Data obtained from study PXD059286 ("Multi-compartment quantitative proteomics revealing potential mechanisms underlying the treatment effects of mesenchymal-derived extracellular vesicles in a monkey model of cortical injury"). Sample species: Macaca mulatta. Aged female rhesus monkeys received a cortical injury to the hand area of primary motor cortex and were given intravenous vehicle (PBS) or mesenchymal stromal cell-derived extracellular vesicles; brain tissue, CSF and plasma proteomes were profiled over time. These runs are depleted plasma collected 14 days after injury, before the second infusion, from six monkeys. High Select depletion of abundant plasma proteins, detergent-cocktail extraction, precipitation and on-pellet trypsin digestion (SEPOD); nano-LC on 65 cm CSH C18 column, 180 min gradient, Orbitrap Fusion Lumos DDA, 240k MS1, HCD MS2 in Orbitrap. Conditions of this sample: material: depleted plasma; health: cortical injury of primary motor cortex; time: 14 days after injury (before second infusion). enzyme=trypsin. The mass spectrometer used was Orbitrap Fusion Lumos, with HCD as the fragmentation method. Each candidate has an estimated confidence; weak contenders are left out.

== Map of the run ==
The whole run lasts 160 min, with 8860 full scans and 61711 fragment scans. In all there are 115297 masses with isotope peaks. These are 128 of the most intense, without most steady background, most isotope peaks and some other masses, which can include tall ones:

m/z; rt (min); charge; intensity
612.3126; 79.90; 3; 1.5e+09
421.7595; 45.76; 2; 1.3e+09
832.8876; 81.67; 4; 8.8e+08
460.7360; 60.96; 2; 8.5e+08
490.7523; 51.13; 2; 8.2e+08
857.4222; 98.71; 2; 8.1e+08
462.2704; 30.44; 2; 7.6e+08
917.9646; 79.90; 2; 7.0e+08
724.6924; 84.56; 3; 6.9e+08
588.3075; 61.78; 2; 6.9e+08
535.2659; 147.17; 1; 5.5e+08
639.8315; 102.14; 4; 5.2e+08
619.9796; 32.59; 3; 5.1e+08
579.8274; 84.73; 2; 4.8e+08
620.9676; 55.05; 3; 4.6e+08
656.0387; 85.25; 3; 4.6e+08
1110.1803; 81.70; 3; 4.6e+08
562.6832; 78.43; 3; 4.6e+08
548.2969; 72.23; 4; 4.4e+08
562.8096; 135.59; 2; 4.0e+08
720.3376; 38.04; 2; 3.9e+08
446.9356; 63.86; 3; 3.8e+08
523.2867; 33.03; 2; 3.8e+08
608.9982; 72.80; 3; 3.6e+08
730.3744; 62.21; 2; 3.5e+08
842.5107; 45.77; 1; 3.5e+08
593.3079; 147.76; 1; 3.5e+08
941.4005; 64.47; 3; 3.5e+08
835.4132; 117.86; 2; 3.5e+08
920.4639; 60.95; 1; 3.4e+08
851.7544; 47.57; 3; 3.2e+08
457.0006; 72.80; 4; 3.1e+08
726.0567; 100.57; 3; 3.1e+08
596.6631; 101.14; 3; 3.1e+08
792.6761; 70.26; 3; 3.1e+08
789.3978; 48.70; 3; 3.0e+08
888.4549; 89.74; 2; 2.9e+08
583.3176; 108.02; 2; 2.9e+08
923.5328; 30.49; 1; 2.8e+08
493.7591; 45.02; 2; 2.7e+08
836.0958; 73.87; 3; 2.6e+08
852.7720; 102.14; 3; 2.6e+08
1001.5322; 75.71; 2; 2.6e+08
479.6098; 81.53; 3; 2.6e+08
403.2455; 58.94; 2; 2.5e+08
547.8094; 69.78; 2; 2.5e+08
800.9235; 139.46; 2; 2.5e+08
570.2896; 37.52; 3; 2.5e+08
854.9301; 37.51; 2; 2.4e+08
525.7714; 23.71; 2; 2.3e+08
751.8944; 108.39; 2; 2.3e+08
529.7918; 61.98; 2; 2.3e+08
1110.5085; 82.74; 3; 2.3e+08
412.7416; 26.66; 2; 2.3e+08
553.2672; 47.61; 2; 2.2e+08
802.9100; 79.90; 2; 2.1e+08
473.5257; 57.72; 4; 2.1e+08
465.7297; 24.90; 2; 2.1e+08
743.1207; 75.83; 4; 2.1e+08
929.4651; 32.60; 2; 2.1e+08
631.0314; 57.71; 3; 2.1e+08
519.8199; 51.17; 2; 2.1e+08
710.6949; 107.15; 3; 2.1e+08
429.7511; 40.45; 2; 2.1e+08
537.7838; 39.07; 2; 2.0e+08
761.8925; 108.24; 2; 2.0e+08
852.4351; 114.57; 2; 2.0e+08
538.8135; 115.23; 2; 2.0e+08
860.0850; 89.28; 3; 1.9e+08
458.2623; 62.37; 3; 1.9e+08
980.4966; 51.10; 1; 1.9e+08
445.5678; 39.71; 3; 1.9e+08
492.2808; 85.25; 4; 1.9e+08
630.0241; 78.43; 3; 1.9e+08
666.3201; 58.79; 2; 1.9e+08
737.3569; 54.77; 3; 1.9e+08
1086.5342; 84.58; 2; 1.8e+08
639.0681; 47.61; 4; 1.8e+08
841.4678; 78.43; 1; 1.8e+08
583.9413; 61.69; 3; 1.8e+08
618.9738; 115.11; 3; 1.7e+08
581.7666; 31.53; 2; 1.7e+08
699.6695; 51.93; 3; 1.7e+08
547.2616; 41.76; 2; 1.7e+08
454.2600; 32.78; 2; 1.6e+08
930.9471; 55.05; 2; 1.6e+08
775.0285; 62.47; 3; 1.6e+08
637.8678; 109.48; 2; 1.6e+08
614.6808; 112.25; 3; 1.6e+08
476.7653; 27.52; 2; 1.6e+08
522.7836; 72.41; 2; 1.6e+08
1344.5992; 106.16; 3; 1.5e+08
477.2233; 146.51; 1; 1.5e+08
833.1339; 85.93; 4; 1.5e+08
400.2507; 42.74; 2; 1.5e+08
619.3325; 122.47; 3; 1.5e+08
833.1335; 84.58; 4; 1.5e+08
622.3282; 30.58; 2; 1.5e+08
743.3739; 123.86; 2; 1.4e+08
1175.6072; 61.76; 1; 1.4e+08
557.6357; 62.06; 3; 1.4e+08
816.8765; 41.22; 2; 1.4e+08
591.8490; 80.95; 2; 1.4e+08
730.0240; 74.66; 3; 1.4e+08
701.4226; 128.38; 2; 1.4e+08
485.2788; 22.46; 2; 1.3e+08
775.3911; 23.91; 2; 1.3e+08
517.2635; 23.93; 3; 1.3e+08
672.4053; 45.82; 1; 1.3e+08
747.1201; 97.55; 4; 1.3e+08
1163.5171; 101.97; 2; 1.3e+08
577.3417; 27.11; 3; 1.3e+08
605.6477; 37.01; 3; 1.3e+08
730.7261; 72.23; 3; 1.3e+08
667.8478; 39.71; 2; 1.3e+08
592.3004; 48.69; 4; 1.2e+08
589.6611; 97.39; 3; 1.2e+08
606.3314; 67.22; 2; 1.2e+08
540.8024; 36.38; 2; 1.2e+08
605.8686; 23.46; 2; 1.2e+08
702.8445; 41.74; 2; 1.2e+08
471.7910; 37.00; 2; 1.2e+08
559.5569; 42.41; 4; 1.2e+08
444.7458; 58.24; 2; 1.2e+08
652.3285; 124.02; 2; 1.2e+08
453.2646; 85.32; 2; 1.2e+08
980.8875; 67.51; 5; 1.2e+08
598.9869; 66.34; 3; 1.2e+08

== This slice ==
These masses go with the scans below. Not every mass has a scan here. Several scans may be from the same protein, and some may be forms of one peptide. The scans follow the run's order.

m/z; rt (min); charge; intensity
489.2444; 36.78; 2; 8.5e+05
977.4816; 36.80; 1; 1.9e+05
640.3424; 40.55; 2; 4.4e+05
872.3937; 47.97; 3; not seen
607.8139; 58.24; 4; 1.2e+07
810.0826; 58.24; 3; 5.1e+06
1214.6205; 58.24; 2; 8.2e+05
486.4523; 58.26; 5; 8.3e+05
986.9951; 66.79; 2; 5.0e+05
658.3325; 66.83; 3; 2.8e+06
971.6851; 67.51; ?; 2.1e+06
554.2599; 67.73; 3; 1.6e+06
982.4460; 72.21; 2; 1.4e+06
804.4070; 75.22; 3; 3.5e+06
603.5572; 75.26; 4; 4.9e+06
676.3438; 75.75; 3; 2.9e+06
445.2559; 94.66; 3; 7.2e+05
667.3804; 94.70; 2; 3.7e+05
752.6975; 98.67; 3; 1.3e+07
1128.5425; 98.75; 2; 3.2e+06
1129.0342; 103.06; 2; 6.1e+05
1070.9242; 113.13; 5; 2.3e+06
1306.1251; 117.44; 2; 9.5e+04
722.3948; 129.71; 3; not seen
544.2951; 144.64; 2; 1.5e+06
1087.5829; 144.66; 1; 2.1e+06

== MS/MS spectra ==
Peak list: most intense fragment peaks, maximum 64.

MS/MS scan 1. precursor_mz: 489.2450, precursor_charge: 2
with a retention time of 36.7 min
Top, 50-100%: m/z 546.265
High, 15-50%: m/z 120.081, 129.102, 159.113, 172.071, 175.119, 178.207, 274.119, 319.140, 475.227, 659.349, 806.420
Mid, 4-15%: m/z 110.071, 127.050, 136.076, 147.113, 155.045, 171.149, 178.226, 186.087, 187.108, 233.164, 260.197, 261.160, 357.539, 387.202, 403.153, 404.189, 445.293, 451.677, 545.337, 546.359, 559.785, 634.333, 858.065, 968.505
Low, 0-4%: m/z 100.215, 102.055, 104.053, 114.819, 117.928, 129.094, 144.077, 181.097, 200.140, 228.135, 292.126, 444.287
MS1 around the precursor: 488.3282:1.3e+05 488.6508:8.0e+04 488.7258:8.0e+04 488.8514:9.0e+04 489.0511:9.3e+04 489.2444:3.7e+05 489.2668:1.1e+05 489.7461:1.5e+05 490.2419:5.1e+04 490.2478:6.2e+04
Sequence: GNFLAANDR
Confidence in the match: 0.99
Ion assignments:
- 120.081: imm F
- 144.077: a2
- 155.045: b2-NH3
- 172.071: b2
- 175.119: y1
- 186.087: int AN
- 233.164: int FL-CO
- 261.160: int FL
- 319.140: b3
- 404.189: y3
- 475.227: y4
- 546.265: y5
- 659.349: y6
- 806.420: y7

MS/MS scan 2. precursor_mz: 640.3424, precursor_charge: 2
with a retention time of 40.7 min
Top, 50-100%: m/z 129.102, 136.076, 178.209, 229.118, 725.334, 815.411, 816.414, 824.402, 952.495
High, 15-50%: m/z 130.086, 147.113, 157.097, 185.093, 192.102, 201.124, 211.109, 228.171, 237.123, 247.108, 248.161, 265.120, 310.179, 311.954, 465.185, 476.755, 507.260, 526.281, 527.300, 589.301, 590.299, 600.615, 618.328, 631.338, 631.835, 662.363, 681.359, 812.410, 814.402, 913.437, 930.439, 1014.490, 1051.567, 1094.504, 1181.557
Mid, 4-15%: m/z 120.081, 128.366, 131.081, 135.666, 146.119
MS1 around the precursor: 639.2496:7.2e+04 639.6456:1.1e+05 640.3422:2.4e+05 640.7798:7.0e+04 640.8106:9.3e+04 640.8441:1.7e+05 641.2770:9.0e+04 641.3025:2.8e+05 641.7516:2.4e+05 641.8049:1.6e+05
Sequence: EVVKVSMMQTK
Confidence in the match: 0.99
Ion assignments:
- 129.102: y1-H2O
- 130.086: y1-NH3
- 147.113: y1
- 201.124: a2
- 211.109: b2-H2O
- 229.118: b2
- 248.161: y2
- 310.179: b3-H2O
- 476.755: y8^2
- 507.260: y4
- 631.338: precursor-H2O^2
- 631.835: precursor-NH3^2
- 725.334: y6
- 824.402: y7
- 952.495: y8
- 1051.567: y9

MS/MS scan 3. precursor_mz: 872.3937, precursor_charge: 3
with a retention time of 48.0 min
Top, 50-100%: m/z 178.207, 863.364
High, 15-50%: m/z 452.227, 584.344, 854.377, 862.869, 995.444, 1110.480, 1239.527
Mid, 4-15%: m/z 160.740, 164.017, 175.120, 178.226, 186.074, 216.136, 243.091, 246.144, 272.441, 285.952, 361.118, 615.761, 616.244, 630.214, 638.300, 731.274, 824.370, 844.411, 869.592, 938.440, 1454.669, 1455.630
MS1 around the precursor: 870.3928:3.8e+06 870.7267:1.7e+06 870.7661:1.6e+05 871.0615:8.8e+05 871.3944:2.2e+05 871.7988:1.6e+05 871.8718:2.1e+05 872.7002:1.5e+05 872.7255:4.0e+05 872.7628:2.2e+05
Sequence: no confident match

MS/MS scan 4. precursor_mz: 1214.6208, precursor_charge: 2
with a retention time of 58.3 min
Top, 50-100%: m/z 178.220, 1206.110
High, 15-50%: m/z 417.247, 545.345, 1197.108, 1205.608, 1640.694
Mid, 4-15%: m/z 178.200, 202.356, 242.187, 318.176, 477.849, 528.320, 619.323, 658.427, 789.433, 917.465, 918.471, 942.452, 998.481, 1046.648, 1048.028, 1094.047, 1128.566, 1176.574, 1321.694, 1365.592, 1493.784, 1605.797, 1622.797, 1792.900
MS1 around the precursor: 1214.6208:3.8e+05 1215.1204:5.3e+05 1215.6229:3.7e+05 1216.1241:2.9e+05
Sequence: QLKEHAVEGDC(+57.02)DFQLLKVNGK
Confidence in the match: 0.90
Ion assignments:
- 242.187: int LK
- 318.176: y3
- 417.247: y4
- 528.320: y5-NH3
- 545.345: y5
- 619.323: b5-NH3
- 658.427: y6
- 789.433: b7-NH3
- 918.471: b8-NH3
- 942.452: b16^2
- 1046.648: y9
- 1094.047: y19^2
- 1205.608: precursor-H2O^2
- 1206.110: precursor-NH3^2
- 1321.694: y11
- 1365.592: b12-NH3
- 1622.797: y14
- 1640.694: b14-NH3
- 1792.900: y16

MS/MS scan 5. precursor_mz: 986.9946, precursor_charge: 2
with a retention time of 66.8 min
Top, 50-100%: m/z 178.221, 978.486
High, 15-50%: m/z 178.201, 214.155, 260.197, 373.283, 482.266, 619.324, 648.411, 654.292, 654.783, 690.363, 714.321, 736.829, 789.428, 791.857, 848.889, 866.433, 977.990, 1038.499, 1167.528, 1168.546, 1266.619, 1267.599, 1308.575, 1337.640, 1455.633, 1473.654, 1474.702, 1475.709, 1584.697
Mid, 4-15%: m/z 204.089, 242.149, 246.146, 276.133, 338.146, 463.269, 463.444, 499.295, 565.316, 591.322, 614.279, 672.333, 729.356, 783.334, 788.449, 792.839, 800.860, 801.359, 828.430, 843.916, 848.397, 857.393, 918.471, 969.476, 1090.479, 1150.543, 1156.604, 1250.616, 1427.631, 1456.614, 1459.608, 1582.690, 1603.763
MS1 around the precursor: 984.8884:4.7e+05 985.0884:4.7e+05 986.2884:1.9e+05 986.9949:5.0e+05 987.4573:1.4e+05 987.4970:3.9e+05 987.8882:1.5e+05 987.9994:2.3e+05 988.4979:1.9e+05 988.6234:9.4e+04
Relative to scan 4, this peptide measures about 455.25 Da lighter. Shifted by that mass: that scan's y11 to 866.433 (y7 here), y14 to 1167.528 (y10 here), y16 to 1337.640 (y12 here).
Sequence: QLKEHAVEGDCDFQLLK
Confidence in the match: 0.99
Ion assignments:
- 214.155: a2
- 242.149: b2
- 260.197: y2
- 276.133: int FQ
- 338.146: int EHA
- 373.283: y3
- 482.266: b4-NH3
- 499.295: b4
- 619.324: b5-NH3
- 648.411: y5
- 654.292: b12-H2O^2
- 654.783: b12-NH3^2
- 690.363: b6-NH3
- 736.829: b13^2
- 788.449: b7-H2O
- 789.428: b7-NH3
- 791.857: b14-H2O^2
- 800.860: b14^2
- 801.359: b14^2 isotope
- 848.397: b15-H2O^2
- 848.889: b15-NH3^2
- 857.393: b15^2
- 866.433: y7
- 918.471: b8-NH3
- 977.990: precursor-H2O^2
- 978.486: precursor-NH3^2
- 1038.499: y9
- 1167.528: y10
- 1266.619: y11
- 1308.575: b12-NH3
- 1337.640: y12
- 1455.633: b13-NH3
- 1474.702: y13
- 1475.709: y13 isotope
- 1582.690: b14-H2O
- 1603.763: y14

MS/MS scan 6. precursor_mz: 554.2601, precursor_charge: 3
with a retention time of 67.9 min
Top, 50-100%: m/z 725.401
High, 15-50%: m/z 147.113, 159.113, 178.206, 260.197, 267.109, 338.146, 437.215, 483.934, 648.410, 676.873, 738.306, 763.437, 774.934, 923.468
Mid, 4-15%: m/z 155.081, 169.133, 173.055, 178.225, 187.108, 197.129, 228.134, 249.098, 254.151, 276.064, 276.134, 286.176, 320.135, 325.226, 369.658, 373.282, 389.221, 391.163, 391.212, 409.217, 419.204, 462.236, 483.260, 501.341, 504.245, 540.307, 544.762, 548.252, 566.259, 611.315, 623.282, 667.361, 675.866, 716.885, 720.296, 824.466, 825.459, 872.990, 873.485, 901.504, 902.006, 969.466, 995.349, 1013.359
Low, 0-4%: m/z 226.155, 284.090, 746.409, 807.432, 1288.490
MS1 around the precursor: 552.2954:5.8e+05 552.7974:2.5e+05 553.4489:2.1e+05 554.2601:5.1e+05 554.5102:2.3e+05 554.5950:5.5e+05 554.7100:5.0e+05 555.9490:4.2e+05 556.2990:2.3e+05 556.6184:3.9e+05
Relative to scan 5, this peptide measures about 312.22 Da lighter. Recurring here: scan 5's y2, y3 and y5.
Sequence: EHAVEGDC(+57.02)DFQLLK
Confidence in the match: 0.99
Ion assignments:
- 147.113: y1
- 173.055: int GD
- 249.098: b2-H2O
- 260.197: y2
- 267.109: b2
- 276.064: int DC(+57.02)
- 276.134: int FQ
- 320.135: b3-H2O
- 338.146: b3
- 369.658: b7^2
- 373.282: y3
- 389.221: int FQL
- 391.163: int DFQ
- 409.217: a4
- 419.204: b4-H2O
- 437.215: b4
- 462.236: y7^2
- 501.341: y4
- 504.245: int DFQL
- 566.259: b5
- 623.282: b6
- 648.410: y5
- 720.296: b7-H2O
- 738.306: b7
- 746.409: y6-NH3
- 763.437: y6
- 923.468: y7
- 995.349: b9-H2O
- 1013.359: b9
- 1288.490: b11

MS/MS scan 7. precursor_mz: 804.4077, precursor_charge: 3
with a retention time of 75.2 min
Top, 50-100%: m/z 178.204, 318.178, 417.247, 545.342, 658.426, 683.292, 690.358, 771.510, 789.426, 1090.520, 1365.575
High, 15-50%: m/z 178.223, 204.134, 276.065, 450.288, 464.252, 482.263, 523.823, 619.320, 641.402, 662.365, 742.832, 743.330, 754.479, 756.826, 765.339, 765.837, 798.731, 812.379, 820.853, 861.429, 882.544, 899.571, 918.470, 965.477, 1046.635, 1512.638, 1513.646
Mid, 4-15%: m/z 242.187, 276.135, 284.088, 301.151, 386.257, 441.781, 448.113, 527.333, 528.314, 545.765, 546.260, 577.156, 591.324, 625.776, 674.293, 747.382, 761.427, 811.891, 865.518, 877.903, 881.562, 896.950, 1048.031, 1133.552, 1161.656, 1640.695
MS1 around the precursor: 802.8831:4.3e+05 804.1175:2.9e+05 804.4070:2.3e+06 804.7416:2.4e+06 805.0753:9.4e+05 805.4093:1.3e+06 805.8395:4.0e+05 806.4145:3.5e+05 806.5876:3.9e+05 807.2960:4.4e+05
Relative to scan 4, this peptide measures about 17.03 Da lighter. Shared peaks include that scan's y3, y4, y5, y6 and y9.
Sequence: (-17.03)-QLKEHAVEGDC(+57.02)DFQLLKVNGK
Confidence in the match: 0.99
Ion assignments:
- 204.134: y2
- 242.187: int LK
- 276.065: int DC(+57.02)
- 276.135: int FQ
- 301.151: y3-NH3
- 318.178: y3
- 386.257: y7^2
- 417.247: y4
- 448.113: int GDC(+57.02)D
- 450.288: y8^2
- 464.252: b4-H2O
- 482.263: b4
- 523.823: y9^2
- 528.314: y5-NH3
- 545.342: y5
- 545.765: b10^2
- 591.324: a5
- 619.320: b5
- 625.776: b11^2
- 641.402: y6-NH3
- 658.426: y6
- 662.365: a6
- 674.293: b12-H2O^2
- 683.292: b12^2
- 690.358: b6
- 747.382: y13^2
- 754.479: y7-NH3
- 756.826: b13^2
- 761.427: a7
- 771.510: y7
- 789.426: b7
- 798.731: precursor-NH3^3
- 811.891: y14^2
- 820.853: b14^2
- 861.429: y15^2
- 882.544: y8-NH3
- 896.950: y16^2
- 899.571: y8
- 918.470: b8
- 965.477: y17^2
- 1046.635: y9
- 1090.520: b10
- 1161.656: y10
- 1365.575: b12
- 1512.638: b13
- 1513.646: b13 isotope
- 1640.695: b14

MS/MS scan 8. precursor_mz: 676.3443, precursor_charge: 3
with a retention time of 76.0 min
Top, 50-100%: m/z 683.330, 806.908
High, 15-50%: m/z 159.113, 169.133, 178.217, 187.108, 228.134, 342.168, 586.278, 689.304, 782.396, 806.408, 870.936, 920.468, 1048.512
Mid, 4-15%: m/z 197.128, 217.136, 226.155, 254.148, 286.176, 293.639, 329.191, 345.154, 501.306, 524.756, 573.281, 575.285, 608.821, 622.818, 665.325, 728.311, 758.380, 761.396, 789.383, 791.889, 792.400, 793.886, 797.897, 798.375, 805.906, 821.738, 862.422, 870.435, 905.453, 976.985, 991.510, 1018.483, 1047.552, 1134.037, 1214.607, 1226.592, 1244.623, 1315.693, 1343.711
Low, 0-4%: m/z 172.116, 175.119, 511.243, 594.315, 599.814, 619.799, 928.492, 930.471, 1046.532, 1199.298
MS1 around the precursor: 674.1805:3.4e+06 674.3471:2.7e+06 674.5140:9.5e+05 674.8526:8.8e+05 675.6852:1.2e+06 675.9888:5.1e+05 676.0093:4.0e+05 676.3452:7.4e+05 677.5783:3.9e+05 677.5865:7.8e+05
Sequence: VPGWAEGLLESRWESPGR with an M+1 precursor
Confidence in the match: 0.75
Ion assignments:
- 169.133: a2
- 175.119: y1
- 197.128: b2
- 226.155: a3
- 254.148: b3
- 329.191: y3
- 758.380: y13^2
- 792.400: b8-H2O
- 793.886: y14^2
- 805.906: b14^2
- 806.408: b14^2 isotope
- 870.435: y7-NH3

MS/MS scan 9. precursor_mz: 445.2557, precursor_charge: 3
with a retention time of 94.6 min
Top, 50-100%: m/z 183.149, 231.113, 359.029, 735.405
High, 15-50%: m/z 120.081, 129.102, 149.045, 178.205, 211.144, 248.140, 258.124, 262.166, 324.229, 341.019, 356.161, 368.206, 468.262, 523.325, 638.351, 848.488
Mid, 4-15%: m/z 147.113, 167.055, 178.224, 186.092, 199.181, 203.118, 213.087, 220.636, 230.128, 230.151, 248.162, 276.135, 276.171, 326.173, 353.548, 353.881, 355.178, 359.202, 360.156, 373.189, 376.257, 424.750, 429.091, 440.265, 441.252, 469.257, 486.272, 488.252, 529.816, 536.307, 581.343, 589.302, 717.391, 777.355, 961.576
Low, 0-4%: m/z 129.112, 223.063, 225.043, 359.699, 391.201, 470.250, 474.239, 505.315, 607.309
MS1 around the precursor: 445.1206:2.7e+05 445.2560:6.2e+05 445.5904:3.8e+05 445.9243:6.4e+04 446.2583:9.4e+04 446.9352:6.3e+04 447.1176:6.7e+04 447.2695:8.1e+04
Sequence: QFPILPDFKTK
Confidence in the match: 0.99
Ion assignments:
- 120.081: imm F
- 129.102: y1-H2O
- 147.113: y1
- 183.149: int PI-CO
- 211.144: int PI
- 213.087: int PD
- 230.151: y2-H2O
- 248.140: a2
- 248.162: y2
- 258.124: b2-H2O
- 262.166: y4^2
- 276.135: b2
- 276.171: int FK
- 324.229: int PIL
- 326.173: int LPD
- 353.548: y9^3
- 353.881: y9^3 isotope
- 355.178: b3-H2O
- 356.161: b3-NH3
- 359.202: y6-H2O^2
- 360.156: int PDF
- 368.206: y6^2
- 373.189: b3
- 376.257: y3
- 391.201: int DFK
- 424.750: y7^2
- 468.262: b4-H2O
- 486.272: b4
- 488.252: int PDFK
- 505.315: y4-H2O
- 523.325: y4
- 529.816: y9^2
- 536.307: int PILPD
- 581.343: b5-H2O
- 589.302: int PDFKT
- 638.351: y5
- 717.391: y6-H2O
- 735.405: y6
- 848.488: y7
- 961.576: y8

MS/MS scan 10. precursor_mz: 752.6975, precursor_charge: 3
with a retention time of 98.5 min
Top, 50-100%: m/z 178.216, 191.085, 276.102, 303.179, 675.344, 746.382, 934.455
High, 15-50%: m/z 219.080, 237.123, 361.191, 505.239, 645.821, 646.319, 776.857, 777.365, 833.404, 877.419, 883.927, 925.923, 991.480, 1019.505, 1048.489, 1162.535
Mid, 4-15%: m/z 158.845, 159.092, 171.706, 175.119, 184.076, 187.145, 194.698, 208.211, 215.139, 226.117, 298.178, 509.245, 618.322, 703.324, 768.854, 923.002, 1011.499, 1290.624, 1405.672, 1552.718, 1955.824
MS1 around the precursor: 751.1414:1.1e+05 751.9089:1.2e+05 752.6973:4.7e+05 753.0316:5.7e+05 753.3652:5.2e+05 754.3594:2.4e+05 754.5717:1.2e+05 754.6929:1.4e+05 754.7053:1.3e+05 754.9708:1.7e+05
Sequence: SMGITTLFDKNGNMAGISDQR
Confidence in the match: 0.99
Ion assignments:
- 175.119: y1
- 187.145: int IT-CO
- 191.085: a2
- 215.139: int IT
- 219.080: b2
- 276.102: b3
- 303.179: y2
- 505.239: y4
- 618.322: y5
- 645.821: y12^2
- 646.319: y12^2 isotope
- 675.344: y6
- 703.324: y13^2
- 746.382: y7
- 776.857: y14^2
- 777.365: y14^2 isotope
- 833.404: y15^2
- 877.419: y8
- 883.927: y16^2
- 934.455: y17^2
- 991.480: y9
- 1019.505: y19^2
- 1048.489: y10
- 1162.535: y11
- 1290.624: y12
- 1405.672: y13
- 1552.718: y14

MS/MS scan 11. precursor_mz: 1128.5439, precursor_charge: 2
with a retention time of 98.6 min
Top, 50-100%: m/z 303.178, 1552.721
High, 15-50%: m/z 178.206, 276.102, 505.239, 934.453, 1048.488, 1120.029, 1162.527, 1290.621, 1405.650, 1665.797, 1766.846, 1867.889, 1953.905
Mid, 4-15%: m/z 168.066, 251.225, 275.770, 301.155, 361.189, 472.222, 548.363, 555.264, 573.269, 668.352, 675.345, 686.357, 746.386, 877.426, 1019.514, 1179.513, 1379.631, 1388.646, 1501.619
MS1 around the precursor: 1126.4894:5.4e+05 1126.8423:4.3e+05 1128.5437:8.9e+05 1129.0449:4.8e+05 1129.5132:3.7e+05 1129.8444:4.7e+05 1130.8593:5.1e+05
The same neutral mass as scan 10, in a different charge state and at about the same time. The peaks in common include scan 10's y8, y10, y11, y12, y13, y14, y17^2 and y19^2.
Sequence: SMGITTLFDKNGNMAGISDQR
Confidence in the match: 0.99
Ion assignments:
- 276.102: b3
- 303.178: y2
- 472.222: b5-H2O
- 505.239: y4
- 573.269: b6-H2O
- 675.345: y6
- 686.357: b7-H2O
- 746.386: y7
- 877.426: y8
- 934.453: y17^2
- 1019.514: y19^2
- 1048.488: y10
- 1120.029: precursor-NH3^2
- 1162.527: y11
- 1290.621: y12
- 1388.646: y13-NH3
- 1405.650: y13
- 1552.721: y14
- 1665.797: y15
- 1766.846: y16
- 1867.889: y17
- 1953.905: b19

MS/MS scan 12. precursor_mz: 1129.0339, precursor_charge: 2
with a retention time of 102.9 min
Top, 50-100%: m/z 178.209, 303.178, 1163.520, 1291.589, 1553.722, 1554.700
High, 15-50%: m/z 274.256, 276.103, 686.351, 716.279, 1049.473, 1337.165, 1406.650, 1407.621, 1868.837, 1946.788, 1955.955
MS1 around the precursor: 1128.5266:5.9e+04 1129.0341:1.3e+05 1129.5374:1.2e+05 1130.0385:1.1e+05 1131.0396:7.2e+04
Compared with scan 11, this peptide measures about 0.98 Da heavier. Recurring here: scan 11's b3 and y2. Shifted by that mass: scan 11's y10 to 1049.473, y11 to 1163.520, y12 to 1291.589, y13 to 1406.650, y14 to 1553.722.
Sequence: SMGITTLFDKNGN(+0.98)MAGISDQR
Confidence in the match: 0.55
Ion assignments:
- 276.103: b3
- 303.178: y2
- 686.351: b7-H2O
- 1049.473: y10
- 1163.520: y11
- 1291.589: y12
- 1406.650: y13
- 1553.722: y14

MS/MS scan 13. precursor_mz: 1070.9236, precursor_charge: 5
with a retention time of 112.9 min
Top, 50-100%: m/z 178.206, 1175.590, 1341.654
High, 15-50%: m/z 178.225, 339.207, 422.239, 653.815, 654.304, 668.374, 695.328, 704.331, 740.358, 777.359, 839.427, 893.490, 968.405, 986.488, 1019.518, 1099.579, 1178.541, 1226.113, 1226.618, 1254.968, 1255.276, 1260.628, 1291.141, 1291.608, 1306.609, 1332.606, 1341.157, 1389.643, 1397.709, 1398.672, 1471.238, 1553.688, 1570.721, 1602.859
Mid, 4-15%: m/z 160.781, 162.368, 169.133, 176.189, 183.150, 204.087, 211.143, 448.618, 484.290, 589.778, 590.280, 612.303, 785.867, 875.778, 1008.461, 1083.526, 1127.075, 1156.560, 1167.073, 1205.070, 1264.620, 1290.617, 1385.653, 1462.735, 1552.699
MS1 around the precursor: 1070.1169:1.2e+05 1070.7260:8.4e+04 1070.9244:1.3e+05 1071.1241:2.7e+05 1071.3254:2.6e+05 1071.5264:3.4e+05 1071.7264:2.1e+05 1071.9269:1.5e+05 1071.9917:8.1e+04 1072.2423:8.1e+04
Sequence: no peptide assigned

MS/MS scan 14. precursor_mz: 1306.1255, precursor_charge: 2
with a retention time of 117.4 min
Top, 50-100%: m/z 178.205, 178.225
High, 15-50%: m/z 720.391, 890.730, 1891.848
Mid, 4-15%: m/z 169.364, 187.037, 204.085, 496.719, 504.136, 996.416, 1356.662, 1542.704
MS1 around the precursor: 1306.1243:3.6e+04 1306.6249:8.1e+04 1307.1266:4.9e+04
Sequence: VREYYFAEAQVADFSDPEFISK
Confidence in the match: 0.60
Ion assignments:
- 720.391: y6
- 1356.662: b11
- 1542.704: b13
- 1891.848: b16

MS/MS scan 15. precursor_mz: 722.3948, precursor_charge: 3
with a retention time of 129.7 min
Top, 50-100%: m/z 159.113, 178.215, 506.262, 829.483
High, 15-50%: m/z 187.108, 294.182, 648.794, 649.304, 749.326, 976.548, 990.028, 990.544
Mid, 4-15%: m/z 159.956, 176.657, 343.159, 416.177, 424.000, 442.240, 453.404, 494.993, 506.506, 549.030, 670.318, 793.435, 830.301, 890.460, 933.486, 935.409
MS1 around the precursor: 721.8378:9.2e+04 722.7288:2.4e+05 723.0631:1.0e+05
Sequence: SVNDLYIQKQFPILPDFK
Confidence in the match: 0.90
Ion assignments:
- 159.113: a2
- 187.108: b2
- 294.182: y2
- 416.177: b4
- 506.262: y4
- 829.483: y7
- 976.548: y8
- 990.028: y16^2

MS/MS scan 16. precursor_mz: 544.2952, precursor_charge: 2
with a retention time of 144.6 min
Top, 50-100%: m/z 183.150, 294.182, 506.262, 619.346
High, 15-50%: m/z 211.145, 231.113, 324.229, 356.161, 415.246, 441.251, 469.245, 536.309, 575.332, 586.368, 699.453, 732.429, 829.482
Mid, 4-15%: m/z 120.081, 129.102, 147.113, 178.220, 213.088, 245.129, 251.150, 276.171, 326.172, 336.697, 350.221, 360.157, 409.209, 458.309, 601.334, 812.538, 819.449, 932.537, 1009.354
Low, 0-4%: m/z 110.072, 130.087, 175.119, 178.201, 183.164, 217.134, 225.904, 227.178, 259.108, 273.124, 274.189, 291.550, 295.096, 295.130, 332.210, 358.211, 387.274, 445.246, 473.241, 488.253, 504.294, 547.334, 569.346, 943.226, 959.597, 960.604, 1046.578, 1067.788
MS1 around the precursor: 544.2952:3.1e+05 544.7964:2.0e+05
Against scan 15, the neutral mass is about 1077.59 Da lighter. Recurring here: scan 15's y2, y4 and y7.
Sequence: (-17.03)-QFPILPDFK
Confidence in the match: 0.99
Ion assignments:
- 120.081: imm F
- 129.102: y1-H2O
- 130.087: y1-NH3
- 147.113: y1
- 183.150: int PI-CO
- 211.145: int PI
- 213.088: int PD
- 217.134: int FP-CO
- 227.178: int IL
- 231.113: a2
- 245.129: int FP
- 259.108: b2
- 276.171: y2-H2O
- 294.182: y2
- 324.229: int PIL
- 326.172: int LPD
- 356.161: b3
- 358.211: int FPI
- 360.157: int PDF
- 409.209: y3
- 415.246: y7^2
- 441.251: a4
- 469.245: b4
- 473.241: int LPDF
- 488.253: y4-H2O
- 506.262: y4
- 536.309: int PILPD
- 601.334: y5-H2O
- 619.346: y5
- 732.429: y6
- 829.482: y7
Probable co-eluting peptide: HLVPGAPFLLQALVR, 3+, precursor 544.33. Ions: y1 175.119, b2 251.150, y2 274.189, b3 350.221, y3 387.274, y4 458.309, b5 504.294, b6 575.332, y5 586.368, y6 699.453, y7 812.538, b8 819.449, b9 932.537

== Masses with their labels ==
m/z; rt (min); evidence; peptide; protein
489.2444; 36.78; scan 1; GNFLAANDR; SERPIND1
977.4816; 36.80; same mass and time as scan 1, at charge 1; GNFLAANDR; SERPIND1
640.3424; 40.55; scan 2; EVVKVSMMQTK; SERPIND1
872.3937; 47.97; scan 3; unassigned; -
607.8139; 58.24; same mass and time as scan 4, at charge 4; QLKEHAVEGDC(+57.02)DFQLLKVNGK; AHSG
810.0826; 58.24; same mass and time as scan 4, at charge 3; QLKEHAVEGDC(+57.02)DFQLLKVNGK; AHSG
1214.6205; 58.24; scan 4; QLKEHAVEGDC(+57.02)DFQLLKVNGK; AHSG
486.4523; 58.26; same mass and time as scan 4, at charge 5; QLKEHAVEGDC(+57.02)DFQLLKVNGK; AHSG
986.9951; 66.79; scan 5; QLKEHAVEGDCDFQLLK; AHSG
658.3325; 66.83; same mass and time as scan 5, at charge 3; QLKEHAVEGDCDFQLLK; AHSG
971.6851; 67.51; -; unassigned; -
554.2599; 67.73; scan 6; EHAVEGDC(+57.02)DFQLLK; AHSG
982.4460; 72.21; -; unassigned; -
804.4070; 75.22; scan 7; (-17.03)-QLKEHAVEGDC(+57.02)DFQLLKVNGK; AHSG
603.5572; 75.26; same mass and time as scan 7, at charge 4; (-17.03)-QLKEHAVEGDC(+57.02)DFQLLKVNGK; AHSG
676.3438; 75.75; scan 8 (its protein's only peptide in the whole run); VPGWAEGLLESRWESPGR with an M+1 precursor (uncertain); AMBP, if the peptide is right (rests on one peptide)
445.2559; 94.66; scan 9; QFPILPDFKTK; SERPIND1
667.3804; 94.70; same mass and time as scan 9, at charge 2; QFPILPDFKTK; SERPIND1
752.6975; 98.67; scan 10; SMGITTLFDKNGNMAGISDQR; SERPIND1
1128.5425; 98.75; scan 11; SMGITTLFDKNGNMAGISDQR; SERPIND1
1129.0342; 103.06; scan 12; SMGITTLFDKNGN(+0.98)MAGISDQR (uncertain); SERPIND1, if the peptide is right
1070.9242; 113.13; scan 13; unassigned; -
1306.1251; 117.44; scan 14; VREYYFAEAQVADFSDPEFISK (uncertain); SERPIND1, if the peptide is right
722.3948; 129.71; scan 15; SVNDLYIQKQFPILPDFK; SERPIND1
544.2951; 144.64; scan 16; (-17.03)-QFPILPDFK; SERPIND1
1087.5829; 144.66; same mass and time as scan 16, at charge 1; (-17.03)-QFPILPDFK; SERPIND1

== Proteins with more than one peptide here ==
- Scans 1, 2, 9, 10, 11, 15 and 16: 6 peptides of Heparin cofactor 2 (SERPIND1, F6XIG8). These scans cover residues 220-239, 319-338 and 411-431 of its 499 residues. Scans 12 and 14 may belong here too.
- Scans 4, 5, 6 and 7: 3 peptides of Alpha-2-HS-glycoprotein (AHSG, F6WRS6). These scans cover residues 93-113 of its 356 residues.